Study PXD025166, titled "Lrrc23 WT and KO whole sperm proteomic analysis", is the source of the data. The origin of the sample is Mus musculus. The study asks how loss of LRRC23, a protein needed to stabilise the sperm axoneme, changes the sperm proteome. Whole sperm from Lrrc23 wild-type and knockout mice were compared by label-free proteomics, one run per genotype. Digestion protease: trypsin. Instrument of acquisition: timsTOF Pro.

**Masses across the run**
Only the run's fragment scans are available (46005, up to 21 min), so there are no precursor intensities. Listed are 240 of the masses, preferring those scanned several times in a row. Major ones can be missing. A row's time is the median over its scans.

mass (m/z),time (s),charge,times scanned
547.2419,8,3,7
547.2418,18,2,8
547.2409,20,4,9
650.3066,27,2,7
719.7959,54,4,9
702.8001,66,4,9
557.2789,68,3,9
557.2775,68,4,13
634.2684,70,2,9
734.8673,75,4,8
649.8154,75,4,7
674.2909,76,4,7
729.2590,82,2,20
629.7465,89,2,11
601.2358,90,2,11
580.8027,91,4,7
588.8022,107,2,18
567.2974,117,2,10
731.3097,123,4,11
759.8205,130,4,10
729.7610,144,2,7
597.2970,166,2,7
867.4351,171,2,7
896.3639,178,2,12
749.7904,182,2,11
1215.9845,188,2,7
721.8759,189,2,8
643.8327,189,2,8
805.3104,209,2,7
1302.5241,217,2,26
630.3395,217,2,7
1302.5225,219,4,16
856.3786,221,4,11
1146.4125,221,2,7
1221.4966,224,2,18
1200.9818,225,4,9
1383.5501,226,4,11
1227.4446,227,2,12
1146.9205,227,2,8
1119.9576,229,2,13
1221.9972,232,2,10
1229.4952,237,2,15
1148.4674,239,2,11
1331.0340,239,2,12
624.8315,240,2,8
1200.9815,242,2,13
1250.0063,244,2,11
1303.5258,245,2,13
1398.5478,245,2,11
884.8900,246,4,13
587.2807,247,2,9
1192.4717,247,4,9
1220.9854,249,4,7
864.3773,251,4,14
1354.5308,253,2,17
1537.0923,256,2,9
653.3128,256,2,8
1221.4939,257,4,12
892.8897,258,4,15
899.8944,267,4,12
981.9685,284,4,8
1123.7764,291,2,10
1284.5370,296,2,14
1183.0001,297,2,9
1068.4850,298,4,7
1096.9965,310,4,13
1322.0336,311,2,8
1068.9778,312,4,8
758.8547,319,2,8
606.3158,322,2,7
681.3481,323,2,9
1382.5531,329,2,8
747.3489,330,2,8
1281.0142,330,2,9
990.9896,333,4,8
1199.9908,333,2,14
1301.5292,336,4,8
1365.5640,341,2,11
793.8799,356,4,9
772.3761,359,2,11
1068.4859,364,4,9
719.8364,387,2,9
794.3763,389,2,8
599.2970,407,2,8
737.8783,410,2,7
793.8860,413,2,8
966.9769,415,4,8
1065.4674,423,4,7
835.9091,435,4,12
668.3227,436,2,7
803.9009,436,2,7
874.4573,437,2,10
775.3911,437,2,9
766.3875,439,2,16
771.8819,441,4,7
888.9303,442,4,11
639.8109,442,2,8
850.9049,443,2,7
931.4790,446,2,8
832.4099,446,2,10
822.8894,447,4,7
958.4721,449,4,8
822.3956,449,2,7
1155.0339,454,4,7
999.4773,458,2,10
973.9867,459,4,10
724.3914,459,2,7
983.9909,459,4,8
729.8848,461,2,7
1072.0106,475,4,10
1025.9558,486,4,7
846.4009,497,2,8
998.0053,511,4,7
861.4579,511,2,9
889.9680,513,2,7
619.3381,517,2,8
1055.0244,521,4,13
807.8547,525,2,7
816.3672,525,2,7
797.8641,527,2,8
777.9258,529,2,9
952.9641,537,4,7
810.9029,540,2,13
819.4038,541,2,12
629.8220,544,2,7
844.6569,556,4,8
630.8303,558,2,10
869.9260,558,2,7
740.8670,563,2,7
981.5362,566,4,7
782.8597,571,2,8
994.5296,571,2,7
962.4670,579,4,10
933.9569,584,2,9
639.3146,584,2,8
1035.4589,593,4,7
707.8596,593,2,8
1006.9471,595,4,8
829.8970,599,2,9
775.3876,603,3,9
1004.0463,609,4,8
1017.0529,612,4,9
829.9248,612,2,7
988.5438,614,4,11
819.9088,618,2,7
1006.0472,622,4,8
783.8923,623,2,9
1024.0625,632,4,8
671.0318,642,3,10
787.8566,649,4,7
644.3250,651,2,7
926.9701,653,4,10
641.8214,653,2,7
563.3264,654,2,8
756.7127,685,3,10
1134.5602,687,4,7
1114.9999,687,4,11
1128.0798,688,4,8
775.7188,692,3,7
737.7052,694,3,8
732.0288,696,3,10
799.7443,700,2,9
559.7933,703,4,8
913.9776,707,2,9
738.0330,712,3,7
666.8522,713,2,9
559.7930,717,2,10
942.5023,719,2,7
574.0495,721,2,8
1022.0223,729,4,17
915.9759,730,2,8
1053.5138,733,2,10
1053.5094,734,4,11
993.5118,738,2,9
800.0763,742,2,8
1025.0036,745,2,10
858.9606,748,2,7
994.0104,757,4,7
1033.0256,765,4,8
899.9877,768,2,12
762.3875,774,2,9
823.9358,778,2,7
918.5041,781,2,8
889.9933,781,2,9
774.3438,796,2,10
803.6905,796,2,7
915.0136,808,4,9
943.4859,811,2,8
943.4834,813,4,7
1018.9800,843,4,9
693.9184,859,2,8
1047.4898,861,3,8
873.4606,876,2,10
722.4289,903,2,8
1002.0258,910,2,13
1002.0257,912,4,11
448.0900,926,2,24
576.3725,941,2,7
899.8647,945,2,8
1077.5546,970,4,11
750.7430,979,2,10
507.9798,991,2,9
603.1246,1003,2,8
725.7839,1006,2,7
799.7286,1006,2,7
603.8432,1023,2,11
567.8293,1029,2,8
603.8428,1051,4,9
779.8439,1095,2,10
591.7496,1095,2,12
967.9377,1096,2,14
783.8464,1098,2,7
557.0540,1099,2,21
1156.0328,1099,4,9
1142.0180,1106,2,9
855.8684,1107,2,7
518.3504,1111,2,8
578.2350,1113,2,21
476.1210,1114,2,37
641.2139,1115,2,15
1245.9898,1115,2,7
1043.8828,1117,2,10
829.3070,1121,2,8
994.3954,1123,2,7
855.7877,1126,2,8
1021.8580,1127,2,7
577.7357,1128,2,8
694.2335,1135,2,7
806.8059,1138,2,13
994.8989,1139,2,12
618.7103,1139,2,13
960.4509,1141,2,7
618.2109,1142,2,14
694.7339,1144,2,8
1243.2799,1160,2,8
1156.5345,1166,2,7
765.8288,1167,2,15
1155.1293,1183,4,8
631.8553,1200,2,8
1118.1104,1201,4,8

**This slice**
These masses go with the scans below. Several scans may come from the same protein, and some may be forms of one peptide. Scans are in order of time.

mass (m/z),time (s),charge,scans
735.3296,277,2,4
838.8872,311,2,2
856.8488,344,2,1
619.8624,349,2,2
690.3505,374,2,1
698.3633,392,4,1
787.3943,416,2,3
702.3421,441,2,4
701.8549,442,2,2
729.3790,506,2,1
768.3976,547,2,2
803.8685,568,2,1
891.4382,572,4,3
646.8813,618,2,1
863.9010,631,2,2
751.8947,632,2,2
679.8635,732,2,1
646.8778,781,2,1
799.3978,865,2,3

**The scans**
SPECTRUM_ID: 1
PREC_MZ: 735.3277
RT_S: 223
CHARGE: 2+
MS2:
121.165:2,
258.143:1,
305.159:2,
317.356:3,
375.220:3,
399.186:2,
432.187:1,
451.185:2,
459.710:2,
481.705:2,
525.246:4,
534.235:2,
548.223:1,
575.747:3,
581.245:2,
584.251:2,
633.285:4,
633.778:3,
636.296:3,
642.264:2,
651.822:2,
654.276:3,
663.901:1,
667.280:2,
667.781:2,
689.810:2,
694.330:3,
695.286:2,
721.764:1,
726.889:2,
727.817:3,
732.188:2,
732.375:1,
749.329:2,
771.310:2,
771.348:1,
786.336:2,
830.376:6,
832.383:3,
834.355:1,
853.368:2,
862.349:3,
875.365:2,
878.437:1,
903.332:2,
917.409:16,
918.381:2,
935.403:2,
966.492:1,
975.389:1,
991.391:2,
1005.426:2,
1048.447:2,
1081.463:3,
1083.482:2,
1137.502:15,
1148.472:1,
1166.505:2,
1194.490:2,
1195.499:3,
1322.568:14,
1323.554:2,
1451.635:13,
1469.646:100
Ranked matches:
  FGQGYSHGTC(cam)VEK (confidence 99%)
Peak identities: y_2-H2O = 258.143; a_3 = 305.159; y_3 = 375.220; b_10++ = 548.223; y_11++ = 633.285; y_5 = 636.296; y_7 = 830.376; b_8 = 834.355; y_8 = 917.409; b_9-NH3 = 918.381; b_9 = 935.403; y_10 = 1137.502; a_11 = 1166.505; b_11 = 1194.490; y_12 = 1322.568; b_12 = 1323.554; precursor = 1469.646

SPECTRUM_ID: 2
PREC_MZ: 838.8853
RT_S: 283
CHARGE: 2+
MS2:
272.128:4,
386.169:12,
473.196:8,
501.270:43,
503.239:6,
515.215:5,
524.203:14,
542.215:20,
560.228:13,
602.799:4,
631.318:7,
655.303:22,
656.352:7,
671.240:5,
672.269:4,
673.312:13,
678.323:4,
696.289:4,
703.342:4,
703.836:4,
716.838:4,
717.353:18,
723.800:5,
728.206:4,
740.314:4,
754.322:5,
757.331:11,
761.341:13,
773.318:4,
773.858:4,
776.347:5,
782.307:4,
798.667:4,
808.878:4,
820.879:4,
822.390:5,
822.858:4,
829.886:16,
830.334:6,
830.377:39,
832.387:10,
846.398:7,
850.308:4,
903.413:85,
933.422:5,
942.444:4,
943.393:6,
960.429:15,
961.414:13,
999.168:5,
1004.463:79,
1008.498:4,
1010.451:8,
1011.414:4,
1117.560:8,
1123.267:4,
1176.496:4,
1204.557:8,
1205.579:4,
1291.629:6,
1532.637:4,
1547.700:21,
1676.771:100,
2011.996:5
Ranked matches:
  (cam)-VDNSSLTGESEPQTR (confidence 70%)
Peak identities: b_2 = 272.128; b_3 = 386.169; b_4 = 473.196; y_4 = 501.270; b_5-H2O = 542.215; b_5 = 560.228; y_11++ = 602.799; b_6-H2O = 655.303; b_6 = 673.312; y_13++ = 703.342; y_6 = 717.353; b_7-NH3 = 757.331; precursor-H2O++ = 829.886; precursor-NH3++ = 830.377; y_7 = 846.398; y_8 = 903.413; b_9-NH3 = 943.393; b_9 = 960.429; y_9 = 1004.463; y_10 = 1117.560; b_11 = 1176.496; y_11 = 1204.557; y_12 = 1291.629; precursor = 1676.771

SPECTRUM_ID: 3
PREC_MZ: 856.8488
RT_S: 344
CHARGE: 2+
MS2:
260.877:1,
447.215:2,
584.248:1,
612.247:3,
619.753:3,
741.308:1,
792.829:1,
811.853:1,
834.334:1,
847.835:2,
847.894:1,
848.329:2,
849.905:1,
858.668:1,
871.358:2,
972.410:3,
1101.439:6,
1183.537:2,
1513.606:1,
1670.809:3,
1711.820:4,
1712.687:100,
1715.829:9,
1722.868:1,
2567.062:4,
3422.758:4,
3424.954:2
Ranked matches: not identified

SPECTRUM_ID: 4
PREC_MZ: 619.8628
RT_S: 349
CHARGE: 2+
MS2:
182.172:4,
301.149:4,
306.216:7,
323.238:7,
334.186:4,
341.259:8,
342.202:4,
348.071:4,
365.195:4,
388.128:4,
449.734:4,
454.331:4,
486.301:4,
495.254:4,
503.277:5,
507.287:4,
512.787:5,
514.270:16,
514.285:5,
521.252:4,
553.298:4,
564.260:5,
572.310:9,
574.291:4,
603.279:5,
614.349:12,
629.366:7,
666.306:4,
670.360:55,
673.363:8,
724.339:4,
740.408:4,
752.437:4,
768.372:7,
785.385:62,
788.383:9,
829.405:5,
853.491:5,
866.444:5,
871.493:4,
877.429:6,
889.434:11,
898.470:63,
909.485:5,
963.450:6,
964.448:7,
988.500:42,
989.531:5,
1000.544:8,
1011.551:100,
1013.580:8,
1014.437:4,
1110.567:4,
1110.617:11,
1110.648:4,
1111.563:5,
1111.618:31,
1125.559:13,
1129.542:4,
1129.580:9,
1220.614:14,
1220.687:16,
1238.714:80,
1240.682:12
Ranked matches:
  KIVLLM(ox)AYSGK (confidence 70%)
Peak identities: b_3 = 341.259; y_8++ = 449.734; b_4 = 454.331; y_7-NH3 = 768.372; y_7 = 785.385; y_8 = 898.470; y_10 = 1110.617; precursor = 1238.714

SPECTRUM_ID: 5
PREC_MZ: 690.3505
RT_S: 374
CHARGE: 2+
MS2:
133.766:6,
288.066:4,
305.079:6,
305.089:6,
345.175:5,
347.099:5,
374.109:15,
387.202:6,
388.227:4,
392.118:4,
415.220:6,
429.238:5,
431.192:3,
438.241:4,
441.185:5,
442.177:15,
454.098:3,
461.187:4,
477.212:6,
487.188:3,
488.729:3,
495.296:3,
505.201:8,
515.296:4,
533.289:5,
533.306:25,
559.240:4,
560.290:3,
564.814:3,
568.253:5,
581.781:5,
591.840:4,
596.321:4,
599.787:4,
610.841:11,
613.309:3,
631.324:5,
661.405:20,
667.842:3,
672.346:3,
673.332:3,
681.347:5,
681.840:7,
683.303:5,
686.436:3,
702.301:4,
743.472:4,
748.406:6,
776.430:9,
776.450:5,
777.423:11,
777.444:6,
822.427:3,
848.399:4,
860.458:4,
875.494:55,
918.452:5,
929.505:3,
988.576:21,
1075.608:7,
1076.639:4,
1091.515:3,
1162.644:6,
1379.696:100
Ranked matches:
  C(cam)GSSLVDKPFAAK (confidence 99%)
Peak identities: b_3 = 305.089; internal GSSL = 345.175; b_4-H2O = 374.109; internal PFAA = 387.202; b_4 = 392.118; internal SLVD = 415.220; a_5 = 477.212; b_5-H2O = 487.188; b_5 = 505.201; y_5 = 533.306; b_11++ = 581.781; y_6 = 661.405; precursor-H2O++ = 681.347; precursor-NH3++ = 681.840; y_7 = 776.430; y_8 = 875.494; y_9 = 988.576; y_10 = 1075.608; b_10 = 1091.515; y_11 = 1162.644; precursor = 1379.696

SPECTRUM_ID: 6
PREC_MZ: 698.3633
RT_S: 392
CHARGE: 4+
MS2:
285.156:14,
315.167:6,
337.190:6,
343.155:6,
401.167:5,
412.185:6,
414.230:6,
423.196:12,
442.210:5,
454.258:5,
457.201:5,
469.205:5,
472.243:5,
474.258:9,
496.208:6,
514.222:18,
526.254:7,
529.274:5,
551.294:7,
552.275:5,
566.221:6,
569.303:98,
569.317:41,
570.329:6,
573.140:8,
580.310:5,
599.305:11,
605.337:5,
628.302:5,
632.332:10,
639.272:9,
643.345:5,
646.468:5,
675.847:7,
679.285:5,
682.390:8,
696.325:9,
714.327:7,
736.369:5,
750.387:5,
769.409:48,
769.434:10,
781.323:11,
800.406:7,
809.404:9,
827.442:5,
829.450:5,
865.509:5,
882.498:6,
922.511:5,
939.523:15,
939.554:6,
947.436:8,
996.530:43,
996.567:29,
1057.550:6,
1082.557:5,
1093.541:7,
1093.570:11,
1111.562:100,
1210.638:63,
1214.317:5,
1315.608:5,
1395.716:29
Ranked matches: no peptide assigned

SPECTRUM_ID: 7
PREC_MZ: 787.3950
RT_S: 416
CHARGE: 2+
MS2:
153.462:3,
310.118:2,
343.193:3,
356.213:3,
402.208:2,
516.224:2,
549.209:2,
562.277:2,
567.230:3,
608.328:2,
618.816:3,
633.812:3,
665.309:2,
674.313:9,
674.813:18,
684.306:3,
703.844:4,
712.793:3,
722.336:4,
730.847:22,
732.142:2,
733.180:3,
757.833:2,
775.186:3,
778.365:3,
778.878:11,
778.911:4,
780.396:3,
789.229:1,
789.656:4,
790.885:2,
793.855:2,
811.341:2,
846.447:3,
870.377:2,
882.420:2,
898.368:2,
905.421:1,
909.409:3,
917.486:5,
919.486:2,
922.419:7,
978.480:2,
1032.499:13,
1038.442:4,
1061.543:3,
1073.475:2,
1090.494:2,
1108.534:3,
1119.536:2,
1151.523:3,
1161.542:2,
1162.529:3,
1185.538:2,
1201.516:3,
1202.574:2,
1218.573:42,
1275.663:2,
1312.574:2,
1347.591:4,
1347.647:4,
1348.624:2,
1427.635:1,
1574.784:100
Ranked matches:
  LLEGEDAH(cam)LTQYK (confidence 70%)
Peak identities: internal LTQ = 343.193; b_3 = 356.213; y_11-H2O++ = 665.309; y_11++ = 674.313; y_12-NH3++ = 722.336; y_12++ = 730.847; precursor-NH3++ = 778.878; y_6 = 846.447; y_7 = 917.486; b_8 = 922.419; y_8 = 1032.499; y_9 = 1161.542; y_10-NH3 = 1201.516; y_10 = 1218.573; y_11 = 1347.591

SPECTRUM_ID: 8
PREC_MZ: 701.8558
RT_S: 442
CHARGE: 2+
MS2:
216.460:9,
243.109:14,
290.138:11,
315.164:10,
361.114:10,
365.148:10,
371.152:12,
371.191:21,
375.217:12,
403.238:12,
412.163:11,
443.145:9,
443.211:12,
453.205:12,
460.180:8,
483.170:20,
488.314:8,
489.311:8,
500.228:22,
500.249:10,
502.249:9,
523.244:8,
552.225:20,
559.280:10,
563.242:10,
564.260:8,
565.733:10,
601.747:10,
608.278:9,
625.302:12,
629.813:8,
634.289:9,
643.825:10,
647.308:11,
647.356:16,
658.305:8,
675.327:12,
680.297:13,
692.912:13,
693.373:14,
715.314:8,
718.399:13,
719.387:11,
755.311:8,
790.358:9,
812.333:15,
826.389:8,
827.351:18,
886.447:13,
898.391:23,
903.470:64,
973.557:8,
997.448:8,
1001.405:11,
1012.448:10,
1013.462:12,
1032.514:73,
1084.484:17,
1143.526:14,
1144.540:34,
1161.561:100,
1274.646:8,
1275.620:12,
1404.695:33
Ranked matches:
  (cam)-ALEEANTELEVK (confidence 90%)
Peak identities: b_3 = 371.191; y_3 = 375.217; internal LEEA = 443.211; y_4 = 488.314; b_4 = 500.228; y_6 = 718.399; y_8-NH3 = 886.447; b_8-NH3 = 898.391; y_8 = 903.470; y_9 = 1032.514; y_10-NH3 = 1144.540; y_10 = 1161.561; y_11 = 1274.646

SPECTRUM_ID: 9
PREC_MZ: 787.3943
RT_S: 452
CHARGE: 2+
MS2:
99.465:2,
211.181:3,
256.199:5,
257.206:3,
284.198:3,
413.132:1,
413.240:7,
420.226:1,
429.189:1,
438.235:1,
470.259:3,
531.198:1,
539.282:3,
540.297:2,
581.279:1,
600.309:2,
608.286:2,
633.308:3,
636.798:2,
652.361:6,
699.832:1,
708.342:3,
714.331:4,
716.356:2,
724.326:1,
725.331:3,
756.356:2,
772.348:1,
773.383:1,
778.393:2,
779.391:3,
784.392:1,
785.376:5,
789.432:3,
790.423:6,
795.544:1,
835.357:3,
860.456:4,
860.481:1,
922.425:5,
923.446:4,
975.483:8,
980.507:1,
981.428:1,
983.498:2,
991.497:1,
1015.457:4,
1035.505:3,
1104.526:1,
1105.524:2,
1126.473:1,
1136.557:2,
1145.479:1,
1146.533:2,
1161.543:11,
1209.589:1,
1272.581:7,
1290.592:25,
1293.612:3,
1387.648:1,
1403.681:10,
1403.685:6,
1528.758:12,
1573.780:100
Ranked matches:
  (cam)-LLEGEDAHLTQYK (confidence 85%)
Peak identities: a_2 = 256.199; b_2 = 284.198; b_3 = 413.240; y_3-H2O = 420.226; y_3 = 438.235; b_4 = 470.259; y_4 = 539.282; y_10++ = 581.279; y_11-H2O++ = 636.798; y_5 = 652.361; b_6 = 714.331; precursor-H2O++ = 778.393; b_7 = 785.376; y_6 = 789.432; y_7 = 860.456; b_8 = 922.425; y_8 = 975.483; b_9 = 1035.505; y_9 = 1104.526; b_10 = 1136.557; y_10 = 1161.543; y_11-H2O = 1272.581; y_11 = 1290.592; y_12 = 1403.681; precursor = 1573.780

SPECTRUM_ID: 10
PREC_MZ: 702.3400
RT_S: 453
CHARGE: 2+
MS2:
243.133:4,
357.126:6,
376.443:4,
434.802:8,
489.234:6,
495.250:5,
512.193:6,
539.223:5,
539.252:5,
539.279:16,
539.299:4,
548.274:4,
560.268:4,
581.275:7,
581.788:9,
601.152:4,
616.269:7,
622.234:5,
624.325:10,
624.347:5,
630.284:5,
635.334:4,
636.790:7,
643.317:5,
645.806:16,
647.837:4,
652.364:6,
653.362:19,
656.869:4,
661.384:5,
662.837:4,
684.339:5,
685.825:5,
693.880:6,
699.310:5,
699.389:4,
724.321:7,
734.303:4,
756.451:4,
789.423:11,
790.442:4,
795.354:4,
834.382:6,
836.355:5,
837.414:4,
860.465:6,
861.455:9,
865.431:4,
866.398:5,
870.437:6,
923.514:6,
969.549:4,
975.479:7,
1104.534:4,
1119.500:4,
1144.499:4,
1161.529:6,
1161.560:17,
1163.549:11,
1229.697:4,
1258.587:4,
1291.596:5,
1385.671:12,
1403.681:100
Against scan 9, the neutral mass is about 170.11 Da lighter. Shared peaks include that scan's y_4, y_5, y_6, y_7, y_8, y_9, y_10 and y_10++. Shifted by that mass: scan 9's b_3 to 243.133 (b_2 here).
Ranked matches:
  LEGEDAHLTQYK (confidence 99%)
Peak identities: b_2 = 243.133; b_10-NH3++ = 539.252; y_4 = 539.279; y_10++ = 581.275; y_5-NH3 = 635.334; y_11-H2O++ = 636.790; y_11++ = 645.806; y_5 = 652.364; b_7-H2O = 734.303; y_6 = 789.423; y_7 = 860.465; y_8 = 975.479; y_9 = 1104.534; y_10 = 1161.560; precursor = 1403.681

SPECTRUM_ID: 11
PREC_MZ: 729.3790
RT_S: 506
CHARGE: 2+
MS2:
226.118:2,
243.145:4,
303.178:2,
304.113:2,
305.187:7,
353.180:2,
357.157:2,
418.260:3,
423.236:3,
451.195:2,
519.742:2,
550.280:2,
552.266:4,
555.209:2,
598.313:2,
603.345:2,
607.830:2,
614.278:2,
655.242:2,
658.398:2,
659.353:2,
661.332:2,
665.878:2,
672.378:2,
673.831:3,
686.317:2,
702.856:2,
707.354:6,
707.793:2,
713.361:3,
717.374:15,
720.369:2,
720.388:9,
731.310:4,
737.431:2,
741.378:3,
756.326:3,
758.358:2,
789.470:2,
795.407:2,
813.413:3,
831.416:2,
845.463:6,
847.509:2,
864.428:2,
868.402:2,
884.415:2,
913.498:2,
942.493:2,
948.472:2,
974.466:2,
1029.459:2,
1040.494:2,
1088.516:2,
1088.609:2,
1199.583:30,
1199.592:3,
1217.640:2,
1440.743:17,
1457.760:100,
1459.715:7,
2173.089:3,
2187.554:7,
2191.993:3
Ranked matches:
  EQLQNKPSDLGTK (confidence 50%)
Peak identities: y_3 = 305.187; b_3-H2O = 353.180; y_4 = 418.260; y_8++ = 423.236; y_7 = 717.374; precursor-H2O++ = 720.369; b_6 = 741.378; y_8 = 845.463; y_9-NH3 = 942.493; b_9 = 1040.494

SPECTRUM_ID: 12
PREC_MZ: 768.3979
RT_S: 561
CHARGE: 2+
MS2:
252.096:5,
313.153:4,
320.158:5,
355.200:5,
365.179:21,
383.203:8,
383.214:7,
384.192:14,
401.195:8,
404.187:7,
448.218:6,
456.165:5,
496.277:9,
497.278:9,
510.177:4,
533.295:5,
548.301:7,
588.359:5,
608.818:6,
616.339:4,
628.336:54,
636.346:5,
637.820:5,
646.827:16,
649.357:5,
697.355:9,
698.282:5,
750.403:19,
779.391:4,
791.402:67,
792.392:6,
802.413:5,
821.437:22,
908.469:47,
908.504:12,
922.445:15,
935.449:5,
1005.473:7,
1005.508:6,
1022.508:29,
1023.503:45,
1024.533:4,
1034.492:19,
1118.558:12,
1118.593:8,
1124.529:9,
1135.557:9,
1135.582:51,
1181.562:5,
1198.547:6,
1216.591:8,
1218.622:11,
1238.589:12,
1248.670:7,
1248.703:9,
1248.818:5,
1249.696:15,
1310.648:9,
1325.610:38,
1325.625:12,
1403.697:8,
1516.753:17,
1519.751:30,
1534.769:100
Ranked matches:
  (cam)-ETLLNSATTSLNSK (confidence 55%)
  E(cam)TLLNSATTSLNSK (confidence 10%)
Peak identities (first sequence): b_3 = 401.195; b_4-H2O = 496.277; y_5 = 548.301; y_12-NH3++ = 616.339; b_5 = 628.336; y_6 = 649.357; b_6-H2O = 697.355; y_7 = 750.403; y_8 = 821.437; y_9 = 908.469; y_10-NH3 = 1005.473; y_10 = 1022.508; y_11-NH3 = 1118.558; y_11 = 1135.582; y_12 = 1248.670

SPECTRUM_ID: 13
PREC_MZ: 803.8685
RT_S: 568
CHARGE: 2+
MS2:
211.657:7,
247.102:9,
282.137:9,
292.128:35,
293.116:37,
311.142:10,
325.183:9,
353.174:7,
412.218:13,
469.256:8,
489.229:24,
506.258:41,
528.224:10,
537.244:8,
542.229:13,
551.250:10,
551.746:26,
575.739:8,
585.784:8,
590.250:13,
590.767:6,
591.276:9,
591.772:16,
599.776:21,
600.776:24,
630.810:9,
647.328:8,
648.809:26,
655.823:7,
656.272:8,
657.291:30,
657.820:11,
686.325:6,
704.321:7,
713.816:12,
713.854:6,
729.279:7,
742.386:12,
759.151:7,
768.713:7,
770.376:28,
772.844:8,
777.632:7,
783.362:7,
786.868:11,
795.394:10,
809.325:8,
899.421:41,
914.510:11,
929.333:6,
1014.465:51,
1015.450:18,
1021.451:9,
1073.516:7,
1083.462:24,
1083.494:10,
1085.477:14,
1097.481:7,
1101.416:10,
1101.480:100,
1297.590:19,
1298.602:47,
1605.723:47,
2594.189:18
Ranked matches:
  YLHENLEDSPVQY (confidence 99%)
Peak identities: y_2-H2O = 292.128; y_2-NH3 = 293.116; internal PVQ = 325.183; internal SPVQ = 412.218; y_4-NH3 = 489.229; y_4 = 506.258; b_9++ = 551.250; b_10-H2O++ = 590.767; b_10++ = 599.776; b_5 = 657.291; b_12-H2O++ = 704.321; y_12-NH3++ = 713.816; a_6 = 742.386; b_6 = 770.376; b_7 = 899.421; b_8 = 1014.465; b_9-H2O = 1083.462; b_9 = 1101.480; b_11 = 1297.590

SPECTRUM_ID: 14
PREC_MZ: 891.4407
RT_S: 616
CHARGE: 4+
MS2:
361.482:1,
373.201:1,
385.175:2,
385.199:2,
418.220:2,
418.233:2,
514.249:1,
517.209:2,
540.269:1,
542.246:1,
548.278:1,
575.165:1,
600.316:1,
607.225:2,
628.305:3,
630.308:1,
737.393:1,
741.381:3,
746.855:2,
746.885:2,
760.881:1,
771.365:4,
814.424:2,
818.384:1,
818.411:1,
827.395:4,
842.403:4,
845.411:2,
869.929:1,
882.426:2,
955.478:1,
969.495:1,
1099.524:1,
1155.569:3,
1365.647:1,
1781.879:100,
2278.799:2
Ranked matches: no confident match

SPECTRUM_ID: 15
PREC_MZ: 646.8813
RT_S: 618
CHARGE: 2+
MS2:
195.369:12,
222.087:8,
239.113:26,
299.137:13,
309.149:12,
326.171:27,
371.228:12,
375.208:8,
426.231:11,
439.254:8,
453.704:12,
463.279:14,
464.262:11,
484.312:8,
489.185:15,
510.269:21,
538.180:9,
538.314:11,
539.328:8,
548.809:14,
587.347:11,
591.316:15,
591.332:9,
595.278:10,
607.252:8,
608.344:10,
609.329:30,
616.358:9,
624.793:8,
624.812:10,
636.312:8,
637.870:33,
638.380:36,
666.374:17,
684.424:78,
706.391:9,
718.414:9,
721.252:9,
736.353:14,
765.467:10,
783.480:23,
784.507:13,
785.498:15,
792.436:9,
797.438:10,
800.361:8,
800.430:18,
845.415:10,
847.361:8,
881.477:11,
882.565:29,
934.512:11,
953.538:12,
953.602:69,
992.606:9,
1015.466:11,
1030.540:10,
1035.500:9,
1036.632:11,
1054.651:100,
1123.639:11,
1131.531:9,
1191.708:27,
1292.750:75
Ranked matches:
  THTAVVPLDLVK (confidence 99%)
Peak identities: b_2 = 239.113; internal PLD = 326.171; internal TAVV = 371.228; internal PLDL = 439.254; b_5 = 510.269; y_11-H2O++ = 587.347; b_6-H2O = 591.332; b_6 = 609.329; precursor-H2O++ = 637.870; precursor-NH3++ = 638.380; y_6 = 684.424; b_7 = 706.391; y_8 = 882.565; b_9 = 934.512; y_9 = 953.602; y_10-H2O = 1036.632; y_10 = 1054.651; y_11 = 1191.708; precursor = 1292.750

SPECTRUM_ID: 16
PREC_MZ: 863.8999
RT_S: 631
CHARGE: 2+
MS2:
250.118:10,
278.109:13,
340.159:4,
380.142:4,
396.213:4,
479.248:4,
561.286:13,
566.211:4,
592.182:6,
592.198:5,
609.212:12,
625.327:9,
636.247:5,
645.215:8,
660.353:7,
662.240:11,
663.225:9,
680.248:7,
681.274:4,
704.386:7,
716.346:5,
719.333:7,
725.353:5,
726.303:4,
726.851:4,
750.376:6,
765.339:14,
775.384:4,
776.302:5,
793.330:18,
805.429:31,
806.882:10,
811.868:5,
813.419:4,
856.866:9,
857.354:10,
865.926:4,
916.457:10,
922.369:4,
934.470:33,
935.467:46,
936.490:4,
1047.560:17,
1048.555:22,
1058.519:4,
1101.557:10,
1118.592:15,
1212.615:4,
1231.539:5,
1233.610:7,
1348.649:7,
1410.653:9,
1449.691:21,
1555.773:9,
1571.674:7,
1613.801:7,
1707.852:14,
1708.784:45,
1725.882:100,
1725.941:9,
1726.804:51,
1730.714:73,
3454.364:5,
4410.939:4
Ranked matches:
  NYTDDAIETDDLTIK (confidence 99%)
Peak identities: a_2 = 250.118; b_2 = 278.109; internal YTD = 380.142; b_5-NH3 = 592.182; b_5 = 609.212; b_6-H2O = 662.240; b_6-NH3 = 663.225; b_6 = 680.248; y_6 = 704.386; y_13-H2O++ = 716.346; y_13++ = 725.353; a_7 = 765.339; b_7-NH3 = 776.302; b_7 = 793.330; y_7 = 805.429; y_14++ = 806.882; y_8-H2O = 916.457; b_8 = 922.369; y_8 = 934.470; y_9 = 1047.560; y_9 13C = 1048.555; y_10-NH3 = 1101.557; y_10 = 1118.592; y_11 = 1233.610; y_12 = 1348.649; y_13 = 1449.691; precursor = 1726.804

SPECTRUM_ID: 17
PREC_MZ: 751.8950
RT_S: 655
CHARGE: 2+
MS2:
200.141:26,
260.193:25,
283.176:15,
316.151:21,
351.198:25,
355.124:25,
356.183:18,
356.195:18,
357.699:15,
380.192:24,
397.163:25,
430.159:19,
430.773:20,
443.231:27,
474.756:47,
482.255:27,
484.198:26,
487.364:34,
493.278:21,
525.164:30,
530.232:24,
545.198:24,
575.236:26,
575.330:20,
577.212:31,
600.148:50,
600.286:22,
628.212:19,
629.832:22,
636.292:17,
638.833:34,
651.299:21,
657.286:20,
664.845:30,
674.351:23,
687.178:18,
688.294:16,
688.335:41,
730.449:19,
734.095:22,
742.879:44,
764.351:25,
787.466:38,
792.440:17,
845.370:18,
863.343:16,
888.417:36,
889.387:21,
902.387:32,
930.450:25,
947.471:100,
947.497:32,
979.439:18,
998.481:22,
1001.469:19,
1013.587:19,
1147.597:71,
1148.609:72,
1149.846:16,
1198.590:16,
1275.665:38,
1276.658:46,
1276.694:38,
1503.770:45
Ranked matches:
  (cam)-VAQSLC(cam)GEDLIIK (confidence 65%)
Peak identities: a_2 = 200.141; y_2 = 260.193; b_3 = 356.195; b_4 = 443.231; y_11-NH3++ = 629.832; y_12-H2O++ = 664.845; precursor-H2O++ = 742.879; y_7 = 787.466; b_8 = 902.387; y_8-NH3 = 930.450; y_8 = 947.497; y_10 = 1147.597; y_10 13C = 1148.609; y_11 = 1275.665; y_11 13C = 1276.658

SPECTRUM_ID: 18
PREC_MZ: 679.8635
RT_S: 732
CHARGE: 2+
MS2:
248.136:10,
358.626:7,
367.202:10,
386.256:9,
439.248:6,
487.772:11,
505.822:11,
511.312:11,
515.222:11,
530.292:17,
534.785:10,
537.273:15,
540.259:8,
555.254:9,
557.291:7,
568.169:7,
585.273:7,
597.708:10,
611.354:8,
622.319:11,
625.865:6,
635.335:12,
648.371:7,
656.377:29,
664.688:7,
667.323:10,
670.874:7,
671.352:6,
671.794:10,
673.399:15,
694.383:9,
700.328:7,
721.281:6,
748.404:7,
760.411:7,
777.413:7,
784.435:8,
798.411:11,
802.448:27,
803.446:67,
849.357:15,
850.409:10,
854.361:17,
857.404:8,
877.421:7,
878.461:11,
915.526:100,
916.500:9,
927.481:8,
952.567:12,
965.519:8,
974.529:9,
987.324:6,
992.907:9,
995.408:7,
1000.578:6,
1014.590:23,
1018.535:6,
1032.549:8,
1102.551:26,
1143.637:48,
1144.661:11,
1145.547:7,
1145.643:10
Ranked matches:
  SQEVLEQLIGSR (confidence 99%)
Peak identities: b_5-NH3 = 540.259; b_5 = 557.291; y_6-NH3 = 656.377; precursor-H2O++ = 670.874; precursor-NH3++ = 671.352; y_6 = 673.399; y_7-H2O = 784.435; y_7 = 802.448; y_8 = 915.526; b_8 = 927.481; y_9 = 1014.590; y_10 = 1143.637

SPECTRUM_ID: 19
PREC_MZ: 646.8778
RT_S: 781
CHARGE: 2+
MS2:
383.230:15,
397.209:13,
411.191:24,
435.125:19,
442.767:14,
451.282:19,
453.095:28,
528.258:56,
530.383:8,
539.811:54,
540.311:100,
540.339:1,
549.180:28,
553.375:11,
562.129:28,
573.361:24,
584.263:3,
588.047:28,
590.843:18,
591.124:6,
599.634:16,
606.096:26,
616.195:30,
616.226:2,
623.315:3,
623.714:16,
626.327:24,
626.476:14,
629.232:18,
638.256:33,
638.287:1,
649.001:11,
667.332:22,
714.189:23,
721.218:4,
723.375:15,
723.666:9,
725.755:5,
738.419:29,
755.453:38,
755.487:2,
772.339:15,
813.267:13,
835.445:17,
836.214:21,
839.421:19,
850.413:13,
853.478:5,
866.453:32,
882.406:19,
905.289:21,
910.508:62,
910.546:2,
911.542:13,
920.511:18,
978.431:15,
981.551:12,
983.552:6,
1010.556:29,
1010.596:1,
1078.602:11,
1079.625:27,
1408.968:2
Ranked matches:
  LTPADLEVPIPK (confidence 90%)
Peak identities: b_4 = 383.230; y_10++ = 539.811; y_5 = 553.375; y_8 = 910.508; y_9 = 981.551; y_10 = 1078.602

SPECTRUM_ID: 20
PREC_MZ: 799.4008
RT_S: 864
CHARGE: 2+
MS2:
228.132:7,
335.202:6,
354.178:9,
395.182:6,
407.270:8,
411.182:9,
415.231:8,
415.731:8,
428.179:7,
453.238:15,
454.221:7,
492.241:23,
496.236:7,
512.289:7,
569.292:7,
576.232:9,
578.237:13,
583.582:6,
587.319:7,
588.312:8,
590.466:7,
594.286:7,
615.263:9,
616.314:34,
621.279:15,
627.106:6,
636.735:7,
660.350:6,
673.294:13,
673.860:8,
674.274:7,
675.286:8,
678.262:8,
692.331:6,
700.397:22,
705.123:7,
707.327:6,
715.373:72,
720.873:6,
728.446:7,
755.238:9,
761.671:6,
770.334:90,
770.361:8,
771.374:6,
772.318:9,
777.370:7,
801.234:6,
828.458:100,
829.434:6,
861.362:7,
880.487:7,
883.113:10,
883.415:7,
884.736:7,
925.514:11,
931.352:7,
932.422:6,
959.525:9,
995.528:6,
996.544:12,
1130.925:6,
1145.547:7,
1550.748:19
Ranked matches:
  LWMRQIPYTMMK (confidence 45%)
Peak identities: b_4 = 587.319; b_5 = 715.373; y_6 = 770.361; b_6 = 828.458; b_7 = 925.514

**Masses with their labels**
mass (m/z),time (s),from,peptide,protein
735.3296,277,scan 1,FGQGYSHGTC(cam)VEK,Sccpdh
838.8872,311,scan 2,(cam)-VDNSSLTGESEPQTR (uncertain),"Atp1a1 (or a close relative), if the peptide is right"
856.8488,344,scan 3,unknown,-
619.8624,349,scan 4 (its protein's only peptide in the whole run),KIVLLM(ox)AYSGK (uncertain),"Pus1, if the peptide is right (rests on one peptide)"
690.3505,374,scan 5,C(cam)GSSLVDKPFAAK,Fhl2
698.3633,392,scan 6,unknown,-
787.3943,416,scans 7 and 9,(cam)-LLEGEDAHLTQYK,"Krt17 (or a close relative), a contaminant"
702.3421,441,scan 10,LEGEDAHLTQYK,"Krt17 (or a close relative), a contaminant"
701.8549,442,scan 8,(cam)-ALEEANTELEVK,"Krt17 (or a close relative), a contaminant"
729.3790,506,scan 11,EQLQNKPSDLGTK (only a guess),"Stip1, if the peptide is right"
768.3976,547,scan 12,(cam)-ETLLNSATTSLNSK (uncertain),"Cct4, if the peptide is right"
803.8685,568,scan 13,YLHENLEDSPVQY,Sccpdh
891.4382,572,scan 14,unknown,-
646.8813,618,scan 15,THTAVVPLDLVK,Slc25a3
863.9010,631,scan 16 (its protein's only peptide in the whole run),NYTDDAIETDDLTIK,Psma7 (rests on one peptide)
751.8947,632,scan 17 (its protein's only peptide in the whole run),(cam)-VAQSLC(cam)GEDLIIK (uncertain),"Tardbp, if the peptide is right (rests on one peptide)"
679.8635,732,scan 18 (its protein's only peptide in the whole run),SQEVLEQLIGSR,Amn1 (rests on one peptide)
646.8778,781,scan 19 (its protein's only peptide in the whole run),LTPADLEVPIPK,Iqca1l (rests on one peptide)
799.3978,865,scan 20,LWMRQIPYTMMK (only a guess),"Slc25a3, if the peptide is right"

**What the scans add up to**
- Scans 1 and 13: 2 peptides of Saccharopine dehydrogenase-like oxidoreductase (Sccpdh, Q8R127). These scans cover residues 262-274 and 341-353 of its 429 residues.
- Scans 8, 9 and 10: 3 peptides of Keratin, type I cytoskeletal 17 (Krt17, Q9QWL7), a common contaminant. These scans cover residues 104-115 and 387-399 of its 433 residues. 1 of the peptides could also come from a close relative. Scan 7 may belong here too.